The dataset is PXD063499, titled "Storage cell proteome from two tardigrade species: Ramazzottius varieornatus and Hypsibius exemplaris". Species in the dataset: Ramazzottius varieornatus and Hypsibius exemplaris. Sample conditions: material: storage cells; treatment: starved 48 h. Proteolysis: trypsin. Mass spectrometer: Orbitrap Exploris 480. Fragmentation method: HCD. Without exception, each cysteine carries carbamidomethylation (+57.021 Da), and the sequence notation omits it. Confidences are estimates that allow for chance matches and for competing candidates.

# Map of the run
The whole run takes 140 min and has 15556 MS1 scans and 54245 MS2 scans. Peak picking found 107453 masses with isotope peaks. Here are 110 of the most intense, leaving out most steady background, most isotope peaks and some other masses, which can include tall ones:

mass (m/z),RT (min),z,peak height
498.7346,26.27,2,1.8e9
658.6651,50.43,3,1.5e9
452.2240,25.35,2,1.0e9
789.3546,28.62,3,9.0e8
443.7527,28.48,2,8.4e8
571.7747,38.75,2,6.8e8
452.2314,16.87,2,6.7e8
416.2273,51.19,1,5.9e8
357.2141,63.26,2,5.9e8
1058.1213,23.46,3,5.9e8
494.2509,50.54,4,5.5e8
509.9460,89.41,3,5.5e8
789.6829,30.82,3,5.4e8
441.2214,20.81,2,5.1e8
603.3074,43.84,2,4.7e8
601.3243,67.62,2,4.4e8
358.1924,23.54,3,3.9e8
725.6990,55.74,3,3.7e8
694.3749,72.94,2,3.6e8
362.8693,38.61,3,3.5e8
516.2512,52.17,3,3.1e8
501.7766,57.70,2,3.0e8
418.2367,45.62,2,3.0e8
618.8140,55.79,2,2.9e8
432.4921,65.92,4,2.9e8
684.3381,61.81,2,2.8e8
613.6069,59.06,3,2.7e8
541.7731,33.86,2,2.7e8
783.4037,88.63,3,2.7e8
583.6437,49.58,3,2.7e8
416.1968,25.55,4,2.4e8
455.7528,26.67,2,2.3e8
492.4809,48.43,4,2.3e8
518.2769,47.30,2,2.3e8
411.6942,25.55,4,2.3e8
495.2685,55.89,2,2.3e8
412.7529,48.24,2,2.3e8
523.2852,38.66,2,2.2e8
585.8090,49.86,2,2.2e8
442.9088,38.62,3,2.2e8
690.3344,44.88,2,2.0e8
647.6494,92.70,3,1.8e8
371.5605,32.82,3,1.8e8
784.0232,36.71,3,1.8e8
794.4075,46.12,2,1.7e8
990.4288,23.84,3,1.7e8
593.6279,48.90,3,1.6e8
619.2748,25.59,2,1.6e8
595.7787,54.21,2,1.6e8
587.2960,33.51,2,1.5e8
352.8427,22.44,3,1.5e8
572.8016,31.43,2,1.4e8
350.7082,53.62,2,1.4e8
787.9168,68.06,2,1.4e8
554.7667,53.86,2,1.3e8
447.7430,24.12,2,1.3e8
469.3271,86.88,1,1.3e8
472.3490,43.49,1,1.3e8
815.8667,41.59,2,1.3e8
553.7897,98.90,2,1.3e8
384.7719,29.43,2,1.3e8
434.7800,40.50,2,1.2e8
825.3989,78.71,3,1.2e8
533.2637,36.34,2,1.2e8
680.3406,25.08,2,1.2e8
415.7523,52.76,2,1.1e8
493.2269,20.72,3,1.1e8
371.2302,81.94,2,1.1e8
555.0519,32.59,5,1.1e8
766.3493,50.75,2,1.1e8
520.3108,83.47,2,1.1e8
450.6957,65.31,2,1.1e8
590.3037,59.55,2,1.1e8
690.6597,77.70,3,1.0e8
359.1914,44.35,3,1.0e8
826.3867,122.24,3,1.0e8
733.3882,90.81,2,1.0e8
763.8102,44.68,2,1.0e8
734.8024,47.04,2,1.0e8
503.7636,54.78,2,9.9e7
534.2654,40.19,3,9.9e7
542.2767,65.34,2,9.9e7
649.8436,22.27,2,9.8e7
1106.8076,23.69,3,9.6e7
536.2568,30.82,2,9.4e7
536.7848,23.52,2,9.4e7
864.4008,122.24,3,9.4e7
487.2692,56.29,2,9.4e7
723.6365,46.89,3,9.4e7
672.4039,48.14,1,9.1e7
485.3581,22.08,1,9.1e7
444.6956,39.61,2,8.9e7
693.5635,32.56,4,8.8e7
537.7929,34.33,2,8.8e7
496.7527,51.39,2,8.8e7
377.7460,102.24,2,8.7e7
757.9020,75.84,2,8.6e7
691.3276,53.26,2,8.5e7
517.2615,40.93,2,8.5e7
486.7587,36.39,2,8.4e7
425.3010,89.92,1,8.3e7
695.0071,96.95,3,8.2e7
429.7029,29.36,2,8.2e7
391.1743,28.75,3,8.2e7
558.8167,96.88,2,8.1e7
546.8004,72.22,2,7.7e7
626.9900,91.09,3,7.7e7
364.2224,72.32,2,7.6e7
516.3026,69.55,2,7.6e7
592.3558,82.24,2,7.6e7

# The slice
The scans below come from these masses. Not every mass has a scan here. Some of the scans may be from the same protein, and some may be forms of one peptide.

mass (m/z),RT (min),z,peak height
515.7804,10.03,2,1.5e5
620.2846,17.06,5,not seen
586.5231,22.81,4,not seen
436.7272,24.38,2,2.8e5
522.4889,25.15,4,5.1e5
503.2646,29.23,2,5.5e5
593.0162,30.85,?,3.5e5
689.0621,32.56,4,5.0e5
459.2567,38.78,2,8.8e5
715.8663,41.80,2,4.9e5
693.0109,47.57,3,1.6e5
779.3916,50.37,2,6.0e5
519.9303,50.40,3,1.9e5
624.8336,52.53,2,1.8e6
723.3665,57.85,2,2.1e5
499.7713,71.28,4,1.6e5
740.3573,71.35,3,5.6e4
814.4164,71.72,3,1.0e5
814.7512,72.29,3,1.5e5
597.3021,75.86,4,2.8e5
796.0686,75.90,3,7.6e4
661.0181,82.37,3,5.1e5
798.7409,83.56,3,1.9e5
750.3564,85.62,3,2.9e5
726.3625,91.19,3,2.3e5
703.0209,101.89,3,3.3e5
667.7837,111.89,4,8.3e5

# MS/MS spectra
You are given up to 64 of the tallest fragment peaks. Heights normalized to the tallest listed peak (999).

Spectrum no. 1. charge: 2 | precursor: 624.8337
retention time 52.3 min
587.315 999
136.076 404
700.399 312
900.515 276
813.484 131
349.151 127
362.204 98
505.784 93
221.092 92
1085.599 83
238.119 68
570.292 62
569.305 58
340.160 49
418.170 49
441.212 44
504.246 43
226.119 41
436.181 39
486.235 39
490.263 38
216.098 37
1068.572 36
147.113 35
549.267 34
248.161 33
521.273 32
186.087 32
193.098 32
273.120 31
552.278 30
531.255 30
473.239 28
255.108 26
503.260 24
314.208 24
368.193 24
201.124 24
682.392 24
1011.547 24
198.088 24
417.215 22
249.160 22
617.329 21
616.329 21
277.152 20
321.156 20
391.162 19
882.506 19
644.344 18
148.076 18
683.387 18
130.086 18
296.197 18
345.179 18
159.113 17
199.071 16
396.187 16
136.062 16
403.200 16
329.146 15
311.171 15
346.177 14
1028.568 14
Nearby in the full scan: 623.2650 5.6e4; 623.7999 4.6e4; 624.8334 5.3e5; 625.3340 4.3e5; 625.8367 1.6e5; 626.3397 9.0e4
Best candidate: YGQSLLPQNTK
Estimated confidence: firm
Annotated peaks: 147.113 y1; 248.161 y2; 362.204 y3; 490.263 y4; 587.315 y5; 700.399 y6; 813.484 y7; 900.515 y8; 1028.568 y9; 1085.599 y10; 221.092 b2; 349.151 b3; 436.181 b4; 549.267 b5; 130.086 y1-NH3; 345.179 y3-NH3; 473.239 y4-NH3; 569.305 y5-H2O; 570.292 y5-NH3; 682.392 y6-H2O; 882.506 y8-H2O; 1011.547 y9-NH3; 505.784 y9-H2O^2; 1068.572 y10-NH3; 418.170 b4-H2O; 531.255 b5-H2O; 644.344 b6-H2O; 193.098 a2; 321.156 a3; 521.273 a5; 186.087 GQ internal; 198.088 QS-H2O internal; 201.124 SL internal; 216.098 QS internal; 226.119 PQ internal; 255.108 GQS-H2O internal; 273.120 GQS internal; 296.197 SLL-H2O internal; 314.208 SLL internal; 340.160 PQN internal; 441.212 PQNT internal; 136.076 Y immonium

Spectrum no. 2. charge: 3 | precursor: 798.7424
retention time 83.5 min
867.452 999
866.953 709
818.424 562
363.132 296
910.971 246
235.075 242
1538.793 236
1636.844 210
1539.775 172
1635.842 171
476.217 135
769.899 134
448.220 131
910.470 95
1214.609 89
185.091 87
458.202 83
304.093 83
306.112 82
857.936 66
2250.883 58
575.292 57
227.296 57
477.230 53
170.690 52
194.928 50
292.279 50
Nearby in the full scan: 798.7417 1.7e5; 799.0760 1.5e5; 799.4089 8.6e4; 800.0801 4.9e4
Best candidate: SM(+15.99)AGIVSPPPNLNTELHSLSASR
Estimated confidence: good
Annotated peaks: 1214.609 y11; 1538.793 y14; 769.899 y14^2; 1635.842 y15; 818.424 y15^2; 866.953 y16^2; 910.470 y17^2; 235.075 b2; 306.112 b3; 363.132 b4; 476.217 b5; 575.292 b6; 458.202 b5-H2O; 448.220 a5; 185.091 SP internal; 867.452 y16^2 iso1; 1636.844 y15 iso1

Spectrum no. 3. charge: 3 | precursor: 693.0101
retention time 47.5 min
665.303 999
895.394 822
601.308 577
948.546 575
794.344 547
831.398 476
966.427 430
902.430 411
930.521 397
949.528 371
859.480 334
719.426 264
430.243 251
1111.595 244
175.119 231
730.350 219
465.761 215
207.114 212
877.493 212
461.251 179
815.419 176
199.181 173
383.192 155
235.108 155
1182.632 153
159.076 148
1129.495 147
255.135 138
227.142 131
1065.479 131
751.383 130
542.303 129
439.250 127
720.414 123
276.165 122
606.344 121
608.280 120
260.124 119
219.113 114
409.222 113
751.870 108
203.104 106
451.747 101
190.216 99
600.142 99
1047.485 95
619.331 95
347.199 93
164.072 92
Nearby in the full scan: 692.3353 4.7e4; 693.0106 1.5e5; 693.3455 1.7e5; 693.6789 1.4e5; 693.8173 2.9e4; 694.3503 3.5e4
Best candidate: IIQHNLGTAYATEGM(+15.99)NATR
Estimated confidence: firm
Annotated peaks: 175.119 y1; 276.165 y2; 347.199 y3; 461.251 y4; 608.280 y5; 665.303 y6; 794.344 y7; 895.394 y8; 966.427 y9; 1129.495 y10; 606.344 b5; 719.426 b6; 877.493 b8; 439.250 b8^2; 1111.595 b10; 1182.632 b11; 601.308 y6-CH4SO; 730.350 y7-CH4SO; 831.398 y8-CH4SO; 902.430 y9-CH4SO; 859.480 b8-H2O; 430.243 b8-H2O^2; 930.521 b9-H2O; 465.761 b9-H2O^2; 199.181 a2; 159.076 GT internal; 207.114 AY-CO internal; 235.108 AY internal

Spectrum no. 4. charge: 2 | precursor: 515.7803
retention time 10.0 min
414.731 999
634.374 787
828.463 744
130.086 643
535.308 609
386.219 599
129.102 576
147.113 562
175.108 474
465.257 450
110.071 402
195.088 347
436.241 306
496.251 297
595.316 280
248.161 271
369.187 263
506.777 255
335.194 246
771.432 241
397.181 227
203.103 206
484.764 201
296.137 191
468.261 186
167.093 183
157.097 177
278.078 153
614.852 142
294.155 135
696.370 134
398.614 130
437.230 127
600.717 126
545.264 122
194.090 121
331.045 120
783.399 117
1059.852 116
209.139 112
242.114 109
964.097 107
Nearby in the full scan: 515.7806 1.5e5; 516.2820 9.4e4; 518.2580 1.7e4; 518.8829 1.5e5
Best candidate: TTGHVVTSTK
Estimated confidence: firm
Annotated peaks: 147.113 y1; 248.161 y2; 335.194 y3; 436.241 y4; 535.308 y5; 634.374 y6; 771.432 y7; 386.219 y7^2; 828.463 y8; 414.731 y8^2; 465.257 y9^2; 203.103 b2; 397.181 b4; 496.251 b5; 595.316 b6; 696.370 b7; 783.399 b8; 129.102 y1-H2O; 130.086 y1-NH3; 242.114 b3-H2O; 175.108 a2; 369.187 a4; 506.777 parent-H2O^2; 167.093 GH-CO internal; 195.088 GH internal; 294.155 GHV internal; 296.137 TGH internal; 110.071 H immonium

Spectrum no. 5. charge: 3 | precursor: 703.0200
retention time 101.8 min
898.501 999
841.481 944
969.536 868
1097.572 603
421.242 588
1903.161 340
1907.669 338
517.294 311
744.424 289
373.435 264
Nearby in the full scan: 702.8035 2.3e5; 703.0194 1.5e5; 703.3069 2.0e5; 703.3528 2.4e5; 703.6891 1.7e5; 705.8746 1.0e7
Best candidate: ADFGFSSGIQGAAGPNLDAALK
Estimated confidence: tentative
Annotated peaks: 517.294 y5; 744.424 y7; 841.481 y8; 421.242 y8^2; 898.501 y9; 969.536 y10

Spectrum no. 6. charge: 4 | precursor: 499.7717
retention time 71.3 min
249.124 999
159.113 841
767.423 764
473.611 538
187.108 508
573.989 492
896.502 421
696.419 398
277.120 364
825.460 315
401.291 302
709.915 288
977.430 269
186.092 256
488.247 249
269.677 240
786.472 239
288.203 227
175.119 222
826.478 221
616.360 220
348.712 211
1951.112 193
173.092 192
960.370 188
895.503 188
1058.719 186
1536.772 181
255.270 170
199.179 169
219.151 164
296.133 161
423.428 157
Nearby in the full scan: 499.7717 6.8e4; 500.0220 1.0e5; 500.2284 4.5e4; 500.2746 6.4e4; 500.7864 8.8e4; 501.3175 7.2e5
Best candidate: FESVDVRPAVAETGHLIR
Estimated confidence: firm
Annotated peaks: 175.119 y1; 288.203 y2; 401.291 y3; 269.677 y4^2; 696.419 y6; 348.712 y6^2; 825.460 y7; 896.502 y8; 709.915 y13^2; 473.611 y13^3; 767.423 y14^2; 573.989 y16^3; 277.120 b2; 249.124 a2; 159.113 SV-CO internal; 187.108 SV internal

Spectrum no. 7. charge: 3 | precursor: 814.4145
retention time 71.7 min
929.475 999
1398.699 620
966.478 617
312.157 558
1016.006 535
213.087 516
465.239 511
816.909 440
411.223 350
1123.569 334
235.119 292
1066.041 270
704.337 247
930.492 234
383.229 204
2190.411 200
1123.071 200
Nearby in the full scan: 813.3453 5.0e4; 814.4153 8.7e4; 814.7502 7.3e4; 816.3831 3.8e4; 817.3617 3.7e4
Best candidate: VPDVVAVEPHPDSGLPPTGEVSSR
Estimated confidence: good
Annotated peaks: 929.475 y9; 465.239 y9^2; 1398.699 y14; 816.909 y16^2; 966.478 y19^2; 1016.006 y20^2; 1123.071 y22^2; 312.157 b3; 411.223 b4; 383.229 a4; 213.087 PD internal; 235.119 PH internal; 1123.569 y22^2 iso1

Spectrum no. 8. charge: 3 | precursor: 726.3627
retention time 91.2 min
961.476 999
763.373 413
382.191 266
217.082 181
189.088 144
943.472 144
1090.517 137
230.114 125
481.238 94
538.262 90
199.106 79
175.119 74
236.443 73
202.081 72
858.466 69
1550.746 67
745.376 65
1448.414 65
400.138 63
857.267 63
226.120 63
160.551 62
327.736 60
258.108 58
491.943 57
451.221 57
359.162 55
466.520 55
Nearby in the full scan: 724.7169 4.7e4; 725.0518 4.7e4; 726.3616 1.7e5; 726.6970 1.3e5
Best candidate: SESNLTLLTQEPTPQSFER
Estimated confidence: firm
Annotated peaks: 175.119 y1; 226.120 y3^2; 538.262 y4; 763.373 y6; 382.191 y6^2; 961.476 y8; 481.238 y8^2; 1090.517 y9; 217.082 b2; 745.376 b7; 858.466 b8; 943.472 y8-H2O; 189.088 a2; 199.106 PT internal; 202.081 SN internal; 230.114 TQ internal; 258.108 QE internal

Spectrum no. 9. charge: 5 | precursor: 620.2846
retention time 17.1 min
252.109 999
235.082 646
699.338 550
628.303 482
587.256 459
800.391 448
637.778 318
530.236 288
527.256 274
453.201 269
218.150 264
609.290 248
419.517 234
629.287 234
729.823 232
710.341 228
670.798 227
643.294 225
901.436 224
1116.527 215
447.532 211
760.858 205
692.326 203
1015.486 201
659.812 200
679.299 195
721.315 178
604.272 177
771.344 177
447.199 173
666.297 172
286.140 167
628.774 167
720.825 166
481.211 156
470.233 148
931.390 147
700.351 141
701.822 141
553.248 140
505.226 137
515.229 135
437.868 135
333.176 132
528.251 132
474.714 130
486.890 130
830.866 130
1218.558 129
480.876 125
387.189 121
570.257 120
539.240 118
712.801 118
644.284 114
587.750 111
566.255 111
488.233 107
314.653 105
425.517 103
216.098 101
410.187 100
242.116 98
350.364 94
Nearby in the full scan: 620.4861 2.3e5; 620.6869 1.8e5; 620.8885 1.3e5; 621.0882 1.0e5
Best candidate: NHPSTHEQQNTTTTTTTTTNTTATGHDAK
Estimated confidence: firm
Annotated peaks: 218.150 y2; 333.176 y3; 470.233 y4; 527.256 y5; 628.303 y6; 314.653 y6^2; 699.338 y7; 800.391 y8; 901.436 y9; 1015.486 y10; 1116.527 y11; 609.290 y12^2; 659.812 y13^2; 710.341 y14^2; 760.858 y15^2; 252.109 b2; 931.390 b8; 530.236 b9^2; 587.256 b10^2; 637.778 b11^2; 425.517 b11^3; 453.201 y4-NH3; 701.822 y14-NH3^2; 235.082 b2-NH3; 628.774 b11-H2O^2; 679.299 b12-H2O^2; 729.823 b13-H2O^2; 830.866 b15-H2O^2; 216.098 NT internal; 286.140 PST internal

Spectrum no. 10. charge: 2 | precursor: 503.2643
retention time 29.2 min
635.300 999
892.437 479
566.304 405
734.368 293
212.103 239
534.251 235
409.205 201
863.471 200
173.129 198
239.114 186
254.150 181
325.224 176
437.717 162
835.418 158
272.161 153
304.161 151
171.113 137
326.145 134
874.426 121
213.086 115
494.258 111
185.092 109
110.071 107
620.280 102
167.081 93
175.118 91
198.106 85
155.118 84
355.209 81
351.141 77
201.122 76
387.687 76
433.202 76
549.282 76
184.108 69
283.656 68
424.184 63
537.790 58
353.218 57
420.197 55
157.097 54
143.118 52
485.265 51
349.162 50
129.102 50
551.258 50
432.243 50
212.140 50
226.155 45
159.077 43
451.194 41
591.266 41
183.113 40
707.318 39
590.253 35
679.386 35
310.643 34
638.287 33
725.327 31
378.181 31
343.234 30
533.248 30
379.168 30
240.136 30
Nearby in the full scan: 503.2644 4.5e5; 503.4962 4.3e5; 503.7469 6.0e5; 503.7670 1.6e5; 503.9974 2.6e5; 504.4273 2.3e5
Best candidate: LGTVTTEER
Estimated confidence: firm
Annotated peaks: 175.118 y1; 304.161 y2; 433.202 y3; 534.251 y4; 635.300 y5; 734.368 y6; 835.418 y7; 892.437 y8; 171.113 b2; 272.161 b3; 409.205 y7-H2O^2; 874.426 y8-H2O; 437.717 y8-H2O^2; 254.150 b3-H2O; 353.218 b4-H2O; 143.118 a2; 494.258 parent-H2O^2; 159.077 GT internal; 173.129 TV-CO internal; 183.113 TV-H2O internal; 201.122 TV internal
Probably mixed in: THSPAGSSPDPNPSIPNHAK, charge 4, m/z 503.50; its peaks: 239.114 b2; 326.145 b3; 355.209 y3; 551.258 b6; 566.304 y5; 638.287 b7; 679.386 y6; 863.471 y8

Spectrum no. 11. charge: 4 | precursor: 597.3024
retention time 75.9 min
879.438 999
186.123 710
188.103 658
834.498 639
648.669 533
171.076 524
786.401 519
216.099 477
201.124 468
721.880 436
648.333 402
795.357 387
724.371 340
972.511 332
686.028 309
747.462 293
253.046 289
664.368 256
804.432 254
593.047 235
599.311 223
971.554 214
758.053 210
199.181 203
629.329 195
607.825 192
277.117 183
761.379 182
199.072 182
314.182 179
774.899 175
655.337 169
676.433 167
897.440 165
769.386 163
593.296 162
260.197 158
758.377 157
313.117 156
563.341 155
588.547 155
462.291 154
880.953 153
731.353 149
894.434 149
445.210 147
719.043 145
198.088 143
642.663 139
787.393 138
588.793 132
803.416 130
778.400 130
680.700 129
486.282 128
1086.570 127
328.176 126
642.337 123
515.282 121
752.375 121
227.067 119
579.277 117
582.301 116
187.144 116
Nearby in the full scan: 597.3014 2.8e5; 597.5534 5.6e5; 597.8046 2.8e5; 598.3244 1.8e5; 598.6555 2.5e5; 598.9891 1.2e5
Best candidate: NTDIGKWEDIQDHSALTTTIK
Estimated confidence: firm
Annotated peaks: 260.197 y2; 462.291 y4; 563.341 y5; 676.433 y6; 747.462 y7; 834.498 y8; 971.554 y9; 486.282 y9^2; 1086.570 y10; 607.825 y11^2; 664.368 y12^2; 721.880 y13^2; 786.401 y14^2; 879.438 y15^2; 648.333 y17^3; 686.028 y18^3; 724.371 y19^3; 758.053 y20^3; 216.099 b2; 629.329 b6; 599.311 y11-NH3^2; 198.088 b2-H2O; 199.072 b2-NH3; 313.117 b3-H2O; 188.103 a2; 593.047 parent-NH3^4; 186.123 GK internal; 593.296 parent-NH3^4 iso1; 648.669 y17^3 iso1

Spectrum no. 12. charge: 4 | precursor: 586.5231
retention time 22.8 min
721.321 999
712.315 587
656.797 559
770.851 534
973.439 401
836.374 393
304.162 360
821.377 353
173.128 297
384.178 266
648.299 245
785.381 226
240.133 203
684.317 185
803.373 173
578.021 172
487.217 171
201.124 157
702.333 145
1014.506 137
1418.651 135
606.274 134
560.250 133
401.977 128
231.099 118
Best candidate: EKTEDVTVETTHHTSSAGEER
Estimated confidence: good
Annotated peaks: 304.162 y2; 648.299 y6; 836.374 y8; 973.439 y9; 487.217 y9^2; 606.274 y11^2; 656.797 y12^2; 721.321 y13^2; 770.851 y14^2; 821.377 y15^2; 702.333 b6; 803.373 b7; 712.315 y13-H2O^2; 240.133 b2-H2O; 684.317 b6-H2O; 173.128 VT-CO internal; 201.124 VT internal; 231.099 TE internal

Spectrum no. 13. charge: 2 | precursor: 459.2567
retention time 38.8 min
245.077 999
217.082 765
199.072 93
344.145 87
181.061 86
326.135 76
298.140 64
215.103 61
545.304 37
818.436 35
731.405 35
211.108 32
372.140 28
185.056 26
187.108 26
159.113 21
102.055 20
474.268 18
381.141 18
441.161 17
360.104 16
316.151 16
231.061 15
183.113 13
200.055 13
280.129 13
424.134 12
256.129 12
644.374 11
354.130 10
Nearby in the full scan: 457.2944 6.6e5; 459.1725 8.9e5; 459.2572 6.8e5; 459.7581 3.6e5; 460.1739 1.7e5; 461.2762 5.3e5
Best candidate: VSSVAGLER
Estimated confidence: good
Annotated peaks: 474.268 y4; 545.304 y5; 644.374 y6; 731.405 y7; 818.436 y8; 187.108 b2; 256.129 b3-H2O; 159.113 a2; 102.055 E immonium

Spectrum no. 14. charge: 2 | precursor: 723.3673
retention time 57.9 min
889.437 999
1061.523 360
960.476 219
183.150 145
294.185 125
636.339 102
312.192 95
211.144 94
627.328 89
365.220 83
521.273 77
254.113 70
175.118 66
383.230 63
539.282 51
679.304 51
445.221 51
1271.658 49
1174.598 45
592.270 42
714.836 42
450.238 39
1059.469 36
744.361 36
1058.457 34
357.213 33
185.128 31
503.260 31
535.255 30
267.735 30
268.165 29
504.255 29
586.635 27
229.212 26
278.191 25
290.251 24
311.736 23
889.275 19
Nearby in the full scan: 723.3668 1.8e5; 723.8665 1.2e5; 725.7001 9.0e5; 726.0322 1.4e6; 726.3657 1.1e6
Best candidate: SSPLTAPLSGSASDR
Estimated confidence: firm
Annotated peaks: 175.118 y1; 535.255 y5; 592.270 y6; 679.304 y7; 889.437 y9; 445.221 y9^2; 960.476 y10; 1061.523 y11; 1174.598 y12; 1271.658 y13; 636.339 y13^2; 627.328 y13-H2O^2; 254.113 b3-H2O; 539.282 b6-H2O; 183.150 PL-CO internal; 211.144 PL internal; 312.192 PLT internal; 383.230 PLTA internal

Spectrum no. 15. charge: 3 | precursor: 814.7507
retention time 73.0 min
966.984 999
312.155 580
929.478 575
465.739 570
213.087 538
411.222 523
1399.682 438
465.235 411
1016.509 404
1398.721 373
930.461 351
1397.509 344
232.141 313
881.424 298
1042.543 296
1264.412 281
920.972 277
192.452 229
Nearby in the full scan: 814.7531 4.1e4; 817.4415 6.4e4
Best candidate: VPDVVAVEPHPDSGLPPTGEVSSR picked at isotope +1
Estimated confidence: tentative
Annotated peaks: 929.478 y9; 465.235 y9^2; 1042.543 y10; 881.424 y17^2; 312.155 b3; 411.222 b4; 1399.682 b14; 213.087 PD internal; 465.739 y9^2 iso1

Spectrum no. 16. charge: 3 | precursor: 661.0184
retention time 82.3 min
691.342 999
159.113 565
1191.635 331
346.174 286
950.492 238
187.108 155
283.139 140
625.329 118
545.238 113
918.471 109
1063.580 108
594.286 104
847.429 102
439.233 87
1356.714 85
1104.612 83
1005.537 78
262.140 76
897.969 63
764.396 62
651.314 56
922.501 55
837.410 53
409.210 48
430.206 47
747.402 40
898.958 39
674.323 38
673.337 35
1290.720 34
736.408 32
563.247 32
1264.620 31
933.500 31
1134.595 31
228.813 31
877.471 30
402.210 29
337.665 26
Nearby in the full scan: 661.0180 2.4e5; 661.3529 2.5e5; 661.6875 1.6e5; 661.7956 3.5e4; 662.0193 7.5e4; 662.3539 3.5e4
Best candidate: SVTTVHPDILAGVPGQFDK
Estimated confidence: firm
Annotated peaks: 262.140 y2; 409.210 y3; 594.286 y5; 691.342 y6; 346.174 y6^2; 847.429 y8; 918.471 y9; 1356.714 y13; 897.969 y17^2; 187.108 b2; 625.329 b6; 837.410 b8; 950.492 b9; 1063.580 b10; 1191.635 b12; 1290.720 b13; 673.337 y6-H2O; 674.323 y6-NH3; 337.665 y6-NH3^2; 159.113 a2; 922.501 a9; 283.139 PGQ internal; 430.206 PGQF internal; 439.233 TTVH internal; 545.238 PGQFD internal

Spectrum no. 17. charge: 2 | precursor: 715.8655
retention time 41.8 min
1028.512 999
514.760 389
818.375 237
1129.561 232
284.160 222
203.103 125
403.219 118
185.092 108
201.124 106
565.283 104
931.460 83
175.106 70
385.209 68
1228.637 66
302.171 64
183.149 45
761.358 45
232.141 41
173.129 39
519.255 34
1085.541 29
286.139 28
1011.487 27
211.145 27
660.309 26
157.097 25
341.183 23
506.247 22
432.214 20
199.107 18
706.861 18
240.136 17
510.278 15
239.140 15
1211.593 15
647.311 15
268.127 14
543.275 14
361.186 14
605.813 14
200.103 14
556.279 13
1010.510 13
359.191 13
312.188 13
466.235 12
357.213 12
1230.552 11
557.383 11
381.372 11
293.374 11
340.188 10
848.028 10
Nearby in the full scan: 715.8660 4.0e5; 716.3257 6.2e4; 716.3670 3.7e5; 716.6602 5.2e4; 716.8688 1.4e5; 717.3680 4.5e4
Best candidate: TTVTPLGNQSAEGR
Estimated confidence: firm
Annotated peaks: 232.141 y2; 361.186 y3; 519.255 y5; 647.311 y6; 761.358 y7; 818.375 y8; 931.460 y9; 466.235 y9^2; 1028.512 y10; 514.760 y10^2; 1129.561 y11; 565.283 y11^2; 1228.637 y12; 203.103 b2; 302.171 b3; 403.219 b4; 1010.510 y10-H2O; 1011.487 y10-NH3; 506.247 y10-NH3^2; 556.279 y11-H2O^2; 1211.593 y12-NH3; 605.813 y12-H2O^2; 185.092 b2-H2O; 284.160 b3-H2O; 385.209 b4-H2O; 175.106 a2; 706.861 parent-H2O^2; 173.129 TV-CO internal; 183.149 PL-CO internal; 199.107 TP internal; 201.124 TV internal; 211.145 PL internal

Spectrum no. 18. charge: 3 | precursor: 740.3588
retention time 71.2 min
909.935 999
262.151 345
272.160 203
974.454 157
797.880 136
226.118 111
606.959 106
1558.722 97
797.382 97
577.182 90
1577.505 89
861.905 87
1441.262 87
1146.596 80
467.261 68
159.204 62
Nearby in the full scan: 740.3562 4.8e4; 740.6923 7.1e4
Best candidate: SAIEPQLSLPEQRDDYDSR
Estimated confidence: tentative
Annotated peaks: 262.151 y2; 797.382 y13^2; 909.935 y15^2; 974.454 y16^2; 272.160 b3; 226.118 PQ internal; 797.880 y13^2 iso1

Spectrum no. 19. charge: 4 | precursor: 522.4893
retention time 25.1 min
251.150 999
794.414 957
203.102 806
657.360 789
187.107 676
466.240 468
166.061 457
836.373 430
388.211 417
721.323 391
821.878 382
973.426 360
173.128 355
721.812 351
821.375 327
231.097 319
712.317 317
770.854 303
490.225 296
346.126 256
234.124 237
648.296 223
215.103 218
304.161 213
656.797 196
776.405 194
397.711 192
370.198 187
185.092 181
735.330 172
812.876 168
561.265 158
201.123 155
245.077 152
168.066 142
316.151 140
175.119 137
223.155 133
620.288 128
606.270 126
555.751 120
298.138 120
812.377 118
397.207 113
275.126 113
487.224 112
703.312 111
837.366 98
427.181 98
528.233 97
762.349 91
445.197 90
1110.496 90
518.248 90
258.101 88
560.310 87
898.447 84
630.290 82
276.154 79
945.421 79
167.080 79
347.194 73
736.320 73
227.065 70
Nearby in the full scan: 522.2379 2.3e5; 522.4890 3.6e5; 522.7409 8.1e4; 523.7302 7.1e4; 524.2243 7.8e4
Best candidate: TEDVTVETTHHTSSAGEER picked at isotope +1
Estimated confidence: firm
Annotated peaks: 175.119 y1; 304.161 y2; 490.225 y4; 561.265 y5; 648.296 y6; 735.330 y7; 836.373 y8; 973.426 y9; 487.224 y9^2; 1110.496 y10; 555.751 y10^2; 606.270 y11^2; 656.797 y12^2; 721.323 y13^2; 770.854 y14^2; 821.375 y15^2; 231.097 b2; 346.126 b3; 445.197 b4; 630.290 y6-H2O; 712.317 y13-H2O^2; 762.349 y14-NH3^2; 812.377 y15-H2O^2; 812.876 y15-NH3^2; 427.181 b4-H2O; 528.233 b5-H2O; 203.102 a2; 298.138 DVT-H2O internal; 316.151 DVT internal; 821.878 y15^2 iso1

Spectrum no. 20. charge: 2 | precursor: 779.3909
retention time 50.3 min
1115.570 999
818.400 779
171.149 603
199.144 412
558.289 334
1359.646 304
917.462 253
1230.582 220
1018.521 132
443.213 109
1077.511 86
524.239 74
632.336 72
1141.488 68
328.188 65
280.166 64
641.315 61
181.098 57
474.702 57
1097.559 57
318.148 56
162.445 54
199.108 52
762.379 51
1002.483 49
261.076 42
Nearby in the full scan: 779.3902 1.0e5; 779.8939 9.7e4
Best candidate: VVEDPTVGETVQER
Estimated confidence: firm
Annotated peaks: 632.336 y5; 818.400 y7; 917.462 y8; 1018.521 y9; 1115.570 y10; 558.289 y10^2; 1359.646 y12; 199.144 b2; 328.188 b3; 443.213 b4; 641.315 b6; 1097.559 y10-H2O; 171.149 a2; 181.098 PT-H2O internal; 199.108 PT internal

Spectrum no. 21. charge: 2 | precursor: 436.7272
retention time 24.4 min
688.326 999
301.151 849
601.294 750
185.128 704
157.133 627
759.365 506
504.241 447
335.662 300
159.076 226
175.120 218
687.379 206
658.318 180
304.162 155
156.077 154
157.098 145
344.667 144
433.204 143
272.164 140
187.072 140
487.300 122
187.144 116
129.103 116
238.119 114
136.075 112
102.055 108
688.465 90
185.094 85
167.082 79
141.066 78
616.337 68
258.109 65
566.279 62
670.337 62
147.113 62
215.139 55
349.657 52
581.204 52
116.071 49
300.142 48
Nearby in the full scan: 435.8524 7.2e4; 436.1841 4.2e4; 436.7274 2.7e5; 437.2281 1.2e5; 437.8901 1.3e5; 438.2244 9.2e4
Best candidate: LASPAEER
Estimated confidence: firm
Annotated peaks: 175.120 y1; 304.162 y2; 433.204 y3; 504.241 y4; 601.294 y5; 301.151 y5^2; 688.326 y6; 344.667 y6^2; 759.365 y7; 185.128 b2; 272.164 b3; 335.662 y6-H2O^2; 157.133 a2; 141.066 AS-H2O internal; 157.098 SP-CO internal; 159.076 AS internal; 167.082 SP-H2O internal; 185.094 SP internal; 102.055 E immonium

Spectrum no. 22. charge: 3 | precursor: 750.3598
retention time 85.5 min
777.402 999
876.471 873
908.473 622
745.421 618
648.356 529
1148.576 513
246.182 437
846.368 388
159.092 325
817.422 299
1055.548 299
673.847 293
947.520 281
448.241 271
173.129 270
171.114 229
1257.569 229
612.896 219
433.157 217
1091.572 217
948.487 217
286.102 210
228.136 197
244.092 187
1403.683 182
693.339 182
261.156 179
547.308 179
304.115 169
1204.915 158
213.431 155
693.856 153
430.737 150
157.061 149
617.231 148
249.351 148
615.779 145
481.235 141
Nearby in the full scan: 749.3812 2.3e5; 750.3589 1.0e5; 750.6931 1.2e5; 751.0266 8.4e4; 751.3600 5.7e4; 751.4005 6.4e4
Best candidate: SSEEWNLGPTGGSAVETVSDVK
Estimated confidence: firm
Annotated peaks: 246.182 y2; 448.241 y4; 547.308 y5; 648.356 y6; 777.402 y7; 876.471 y8; 947.520 y9; 1091.572 y11; 1148.576 y12; 673.847 y14^2; 1403.683 y15; 304.115 b3; 433.157 b4; 846.368 b7; 693.339 y15-H2O^2; 157.061 b2-H2O; 286.102 b3-H2O; 171.114 LG internal; 228.136 NL internal; 159.092 W immonium

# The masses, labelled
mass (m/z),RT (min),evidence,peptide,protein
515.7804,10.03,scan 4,TTGHVVTSTK,Uncharacterized protein (A0A1D1VR06)
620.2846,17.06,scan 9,NHPSTHEQQNTTTTTTTTTNTTATGHDAK,Uncharacterized protein (A0A1D1UC82)
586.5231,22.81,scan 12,EKTEDVTVETTHHTSSAGEER,Uncharacterized protein (A0A1D1VR06)
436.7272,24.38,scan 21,LASPAEER,Uncharacterized protein (A0A1D1VR06)
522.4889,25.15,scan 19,TEDVTVETTHHTSSAGEER picked at isotope +1,Uncharacterized protein (A0A1D1VR06)
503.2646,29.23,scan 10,LGTVTTEER,Uncharacterized protein (A0A1D1VR06)
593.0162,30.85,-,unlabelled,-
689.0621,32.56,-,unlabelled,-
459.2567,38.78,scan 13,VSSVAGLER,Uncharacterized protein (A0A1D1VR06)
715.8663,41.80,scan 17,TTVTPLGNQSAEGR,Uncharacterized protein (A0A1D1VR06)
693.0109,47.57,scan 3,IIQHNLGTAYATEGM(+15.99)NATR,Uncharacterized protein (A0A1D1VR06)
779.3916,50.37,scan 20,VVEDPTVGETVQER,Uncharacterized protein (A0A1D1VR06)
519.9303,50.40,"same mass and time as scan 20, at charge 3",VVEDPTVGETVQER,Uncharacterized protein (A0A1D1VR06)
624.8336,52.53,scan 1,YGQSLLPQNTK,Uncharacterized protein (A0A1D1UC82)
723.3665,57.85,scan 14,SSPLTAPLSGSASDR,Uncharacterized protein (A0A1D1VR06)
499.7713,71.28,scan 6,FESVDVRPAVAETGHLIR,Uncharacterized protein (A0A1D1VR06)
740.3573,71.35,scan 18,SAIEPQLSLPEQRDDYDSR (uncertain),"Uncharacterized protein (A0A1D1VR06), if the peptide is right"
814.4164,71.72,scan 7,VPDVVAVEPHPDSGLPPTGEVSSR,Uncharacterized protein (A0A1D1VR06)
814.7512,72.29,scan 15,VPDVVAVEPHPDSGLPPTGEVSSR picked at isotope +1 (uncertain),"Uncharacterized protein (A0A1D1VR06), if the peptide is right"
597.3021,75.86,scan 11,NTDIGKWEDIQDHSALTTTIK,Uncharacterized protein (A0A1D1VR06)
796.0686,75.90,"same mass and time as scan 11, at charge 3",NTDIGKWEDIQDHSALTTTIK,Uncharacterized protein (A0A1D1VR06)
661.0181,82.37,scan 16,SVTTVHPDILAGVPGQFDK,Uncharacterized protein (A0A1D1VR06)
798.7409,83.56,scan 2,SM(+15.99)AGIVSPPPNLNTELHSLSASR,Uncharacterized protein (A0A1D1VR06)
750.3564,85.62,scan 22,SSEEWNLGPTGGSAVETVSDVK,Uncharacterized protein (A0A1D1VR06)
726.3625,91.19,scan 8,SESNLTLLTQEPTPQSFER,Uncharacterized protein (A0A1D1VR06)
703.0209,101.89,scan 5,ADFGFSSGIQGAAGPNLDAALK (uncertain),"Uncharacterized protein (A0A1D1VR06), if the peptide is right"
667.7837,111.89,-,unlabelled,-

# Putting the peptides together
- Scans 1 and 9: 2 peptides of Uncharacterized protein (RvY_00265-1, A0A1D1UC82). These scans cover residues 15-43 and 60-70 of its 71 residues.
- Scans 2, 3, 4, 6, 7, 8, 10, 11, 12, 13, 14, 16, 17, 19, 20, 21 and 22: 17 peptides of Uncharacterized protein (RvY_13714-1, A0A1D1VR06). These scans cover residues 13-36, 46-59, 175-227, 246-266, 307-356, 413-421, 428-450, 459-486, 728-748, 838-845 and 860-873 of its 875 residues. Scans 5, 15 and 18 may belong here too.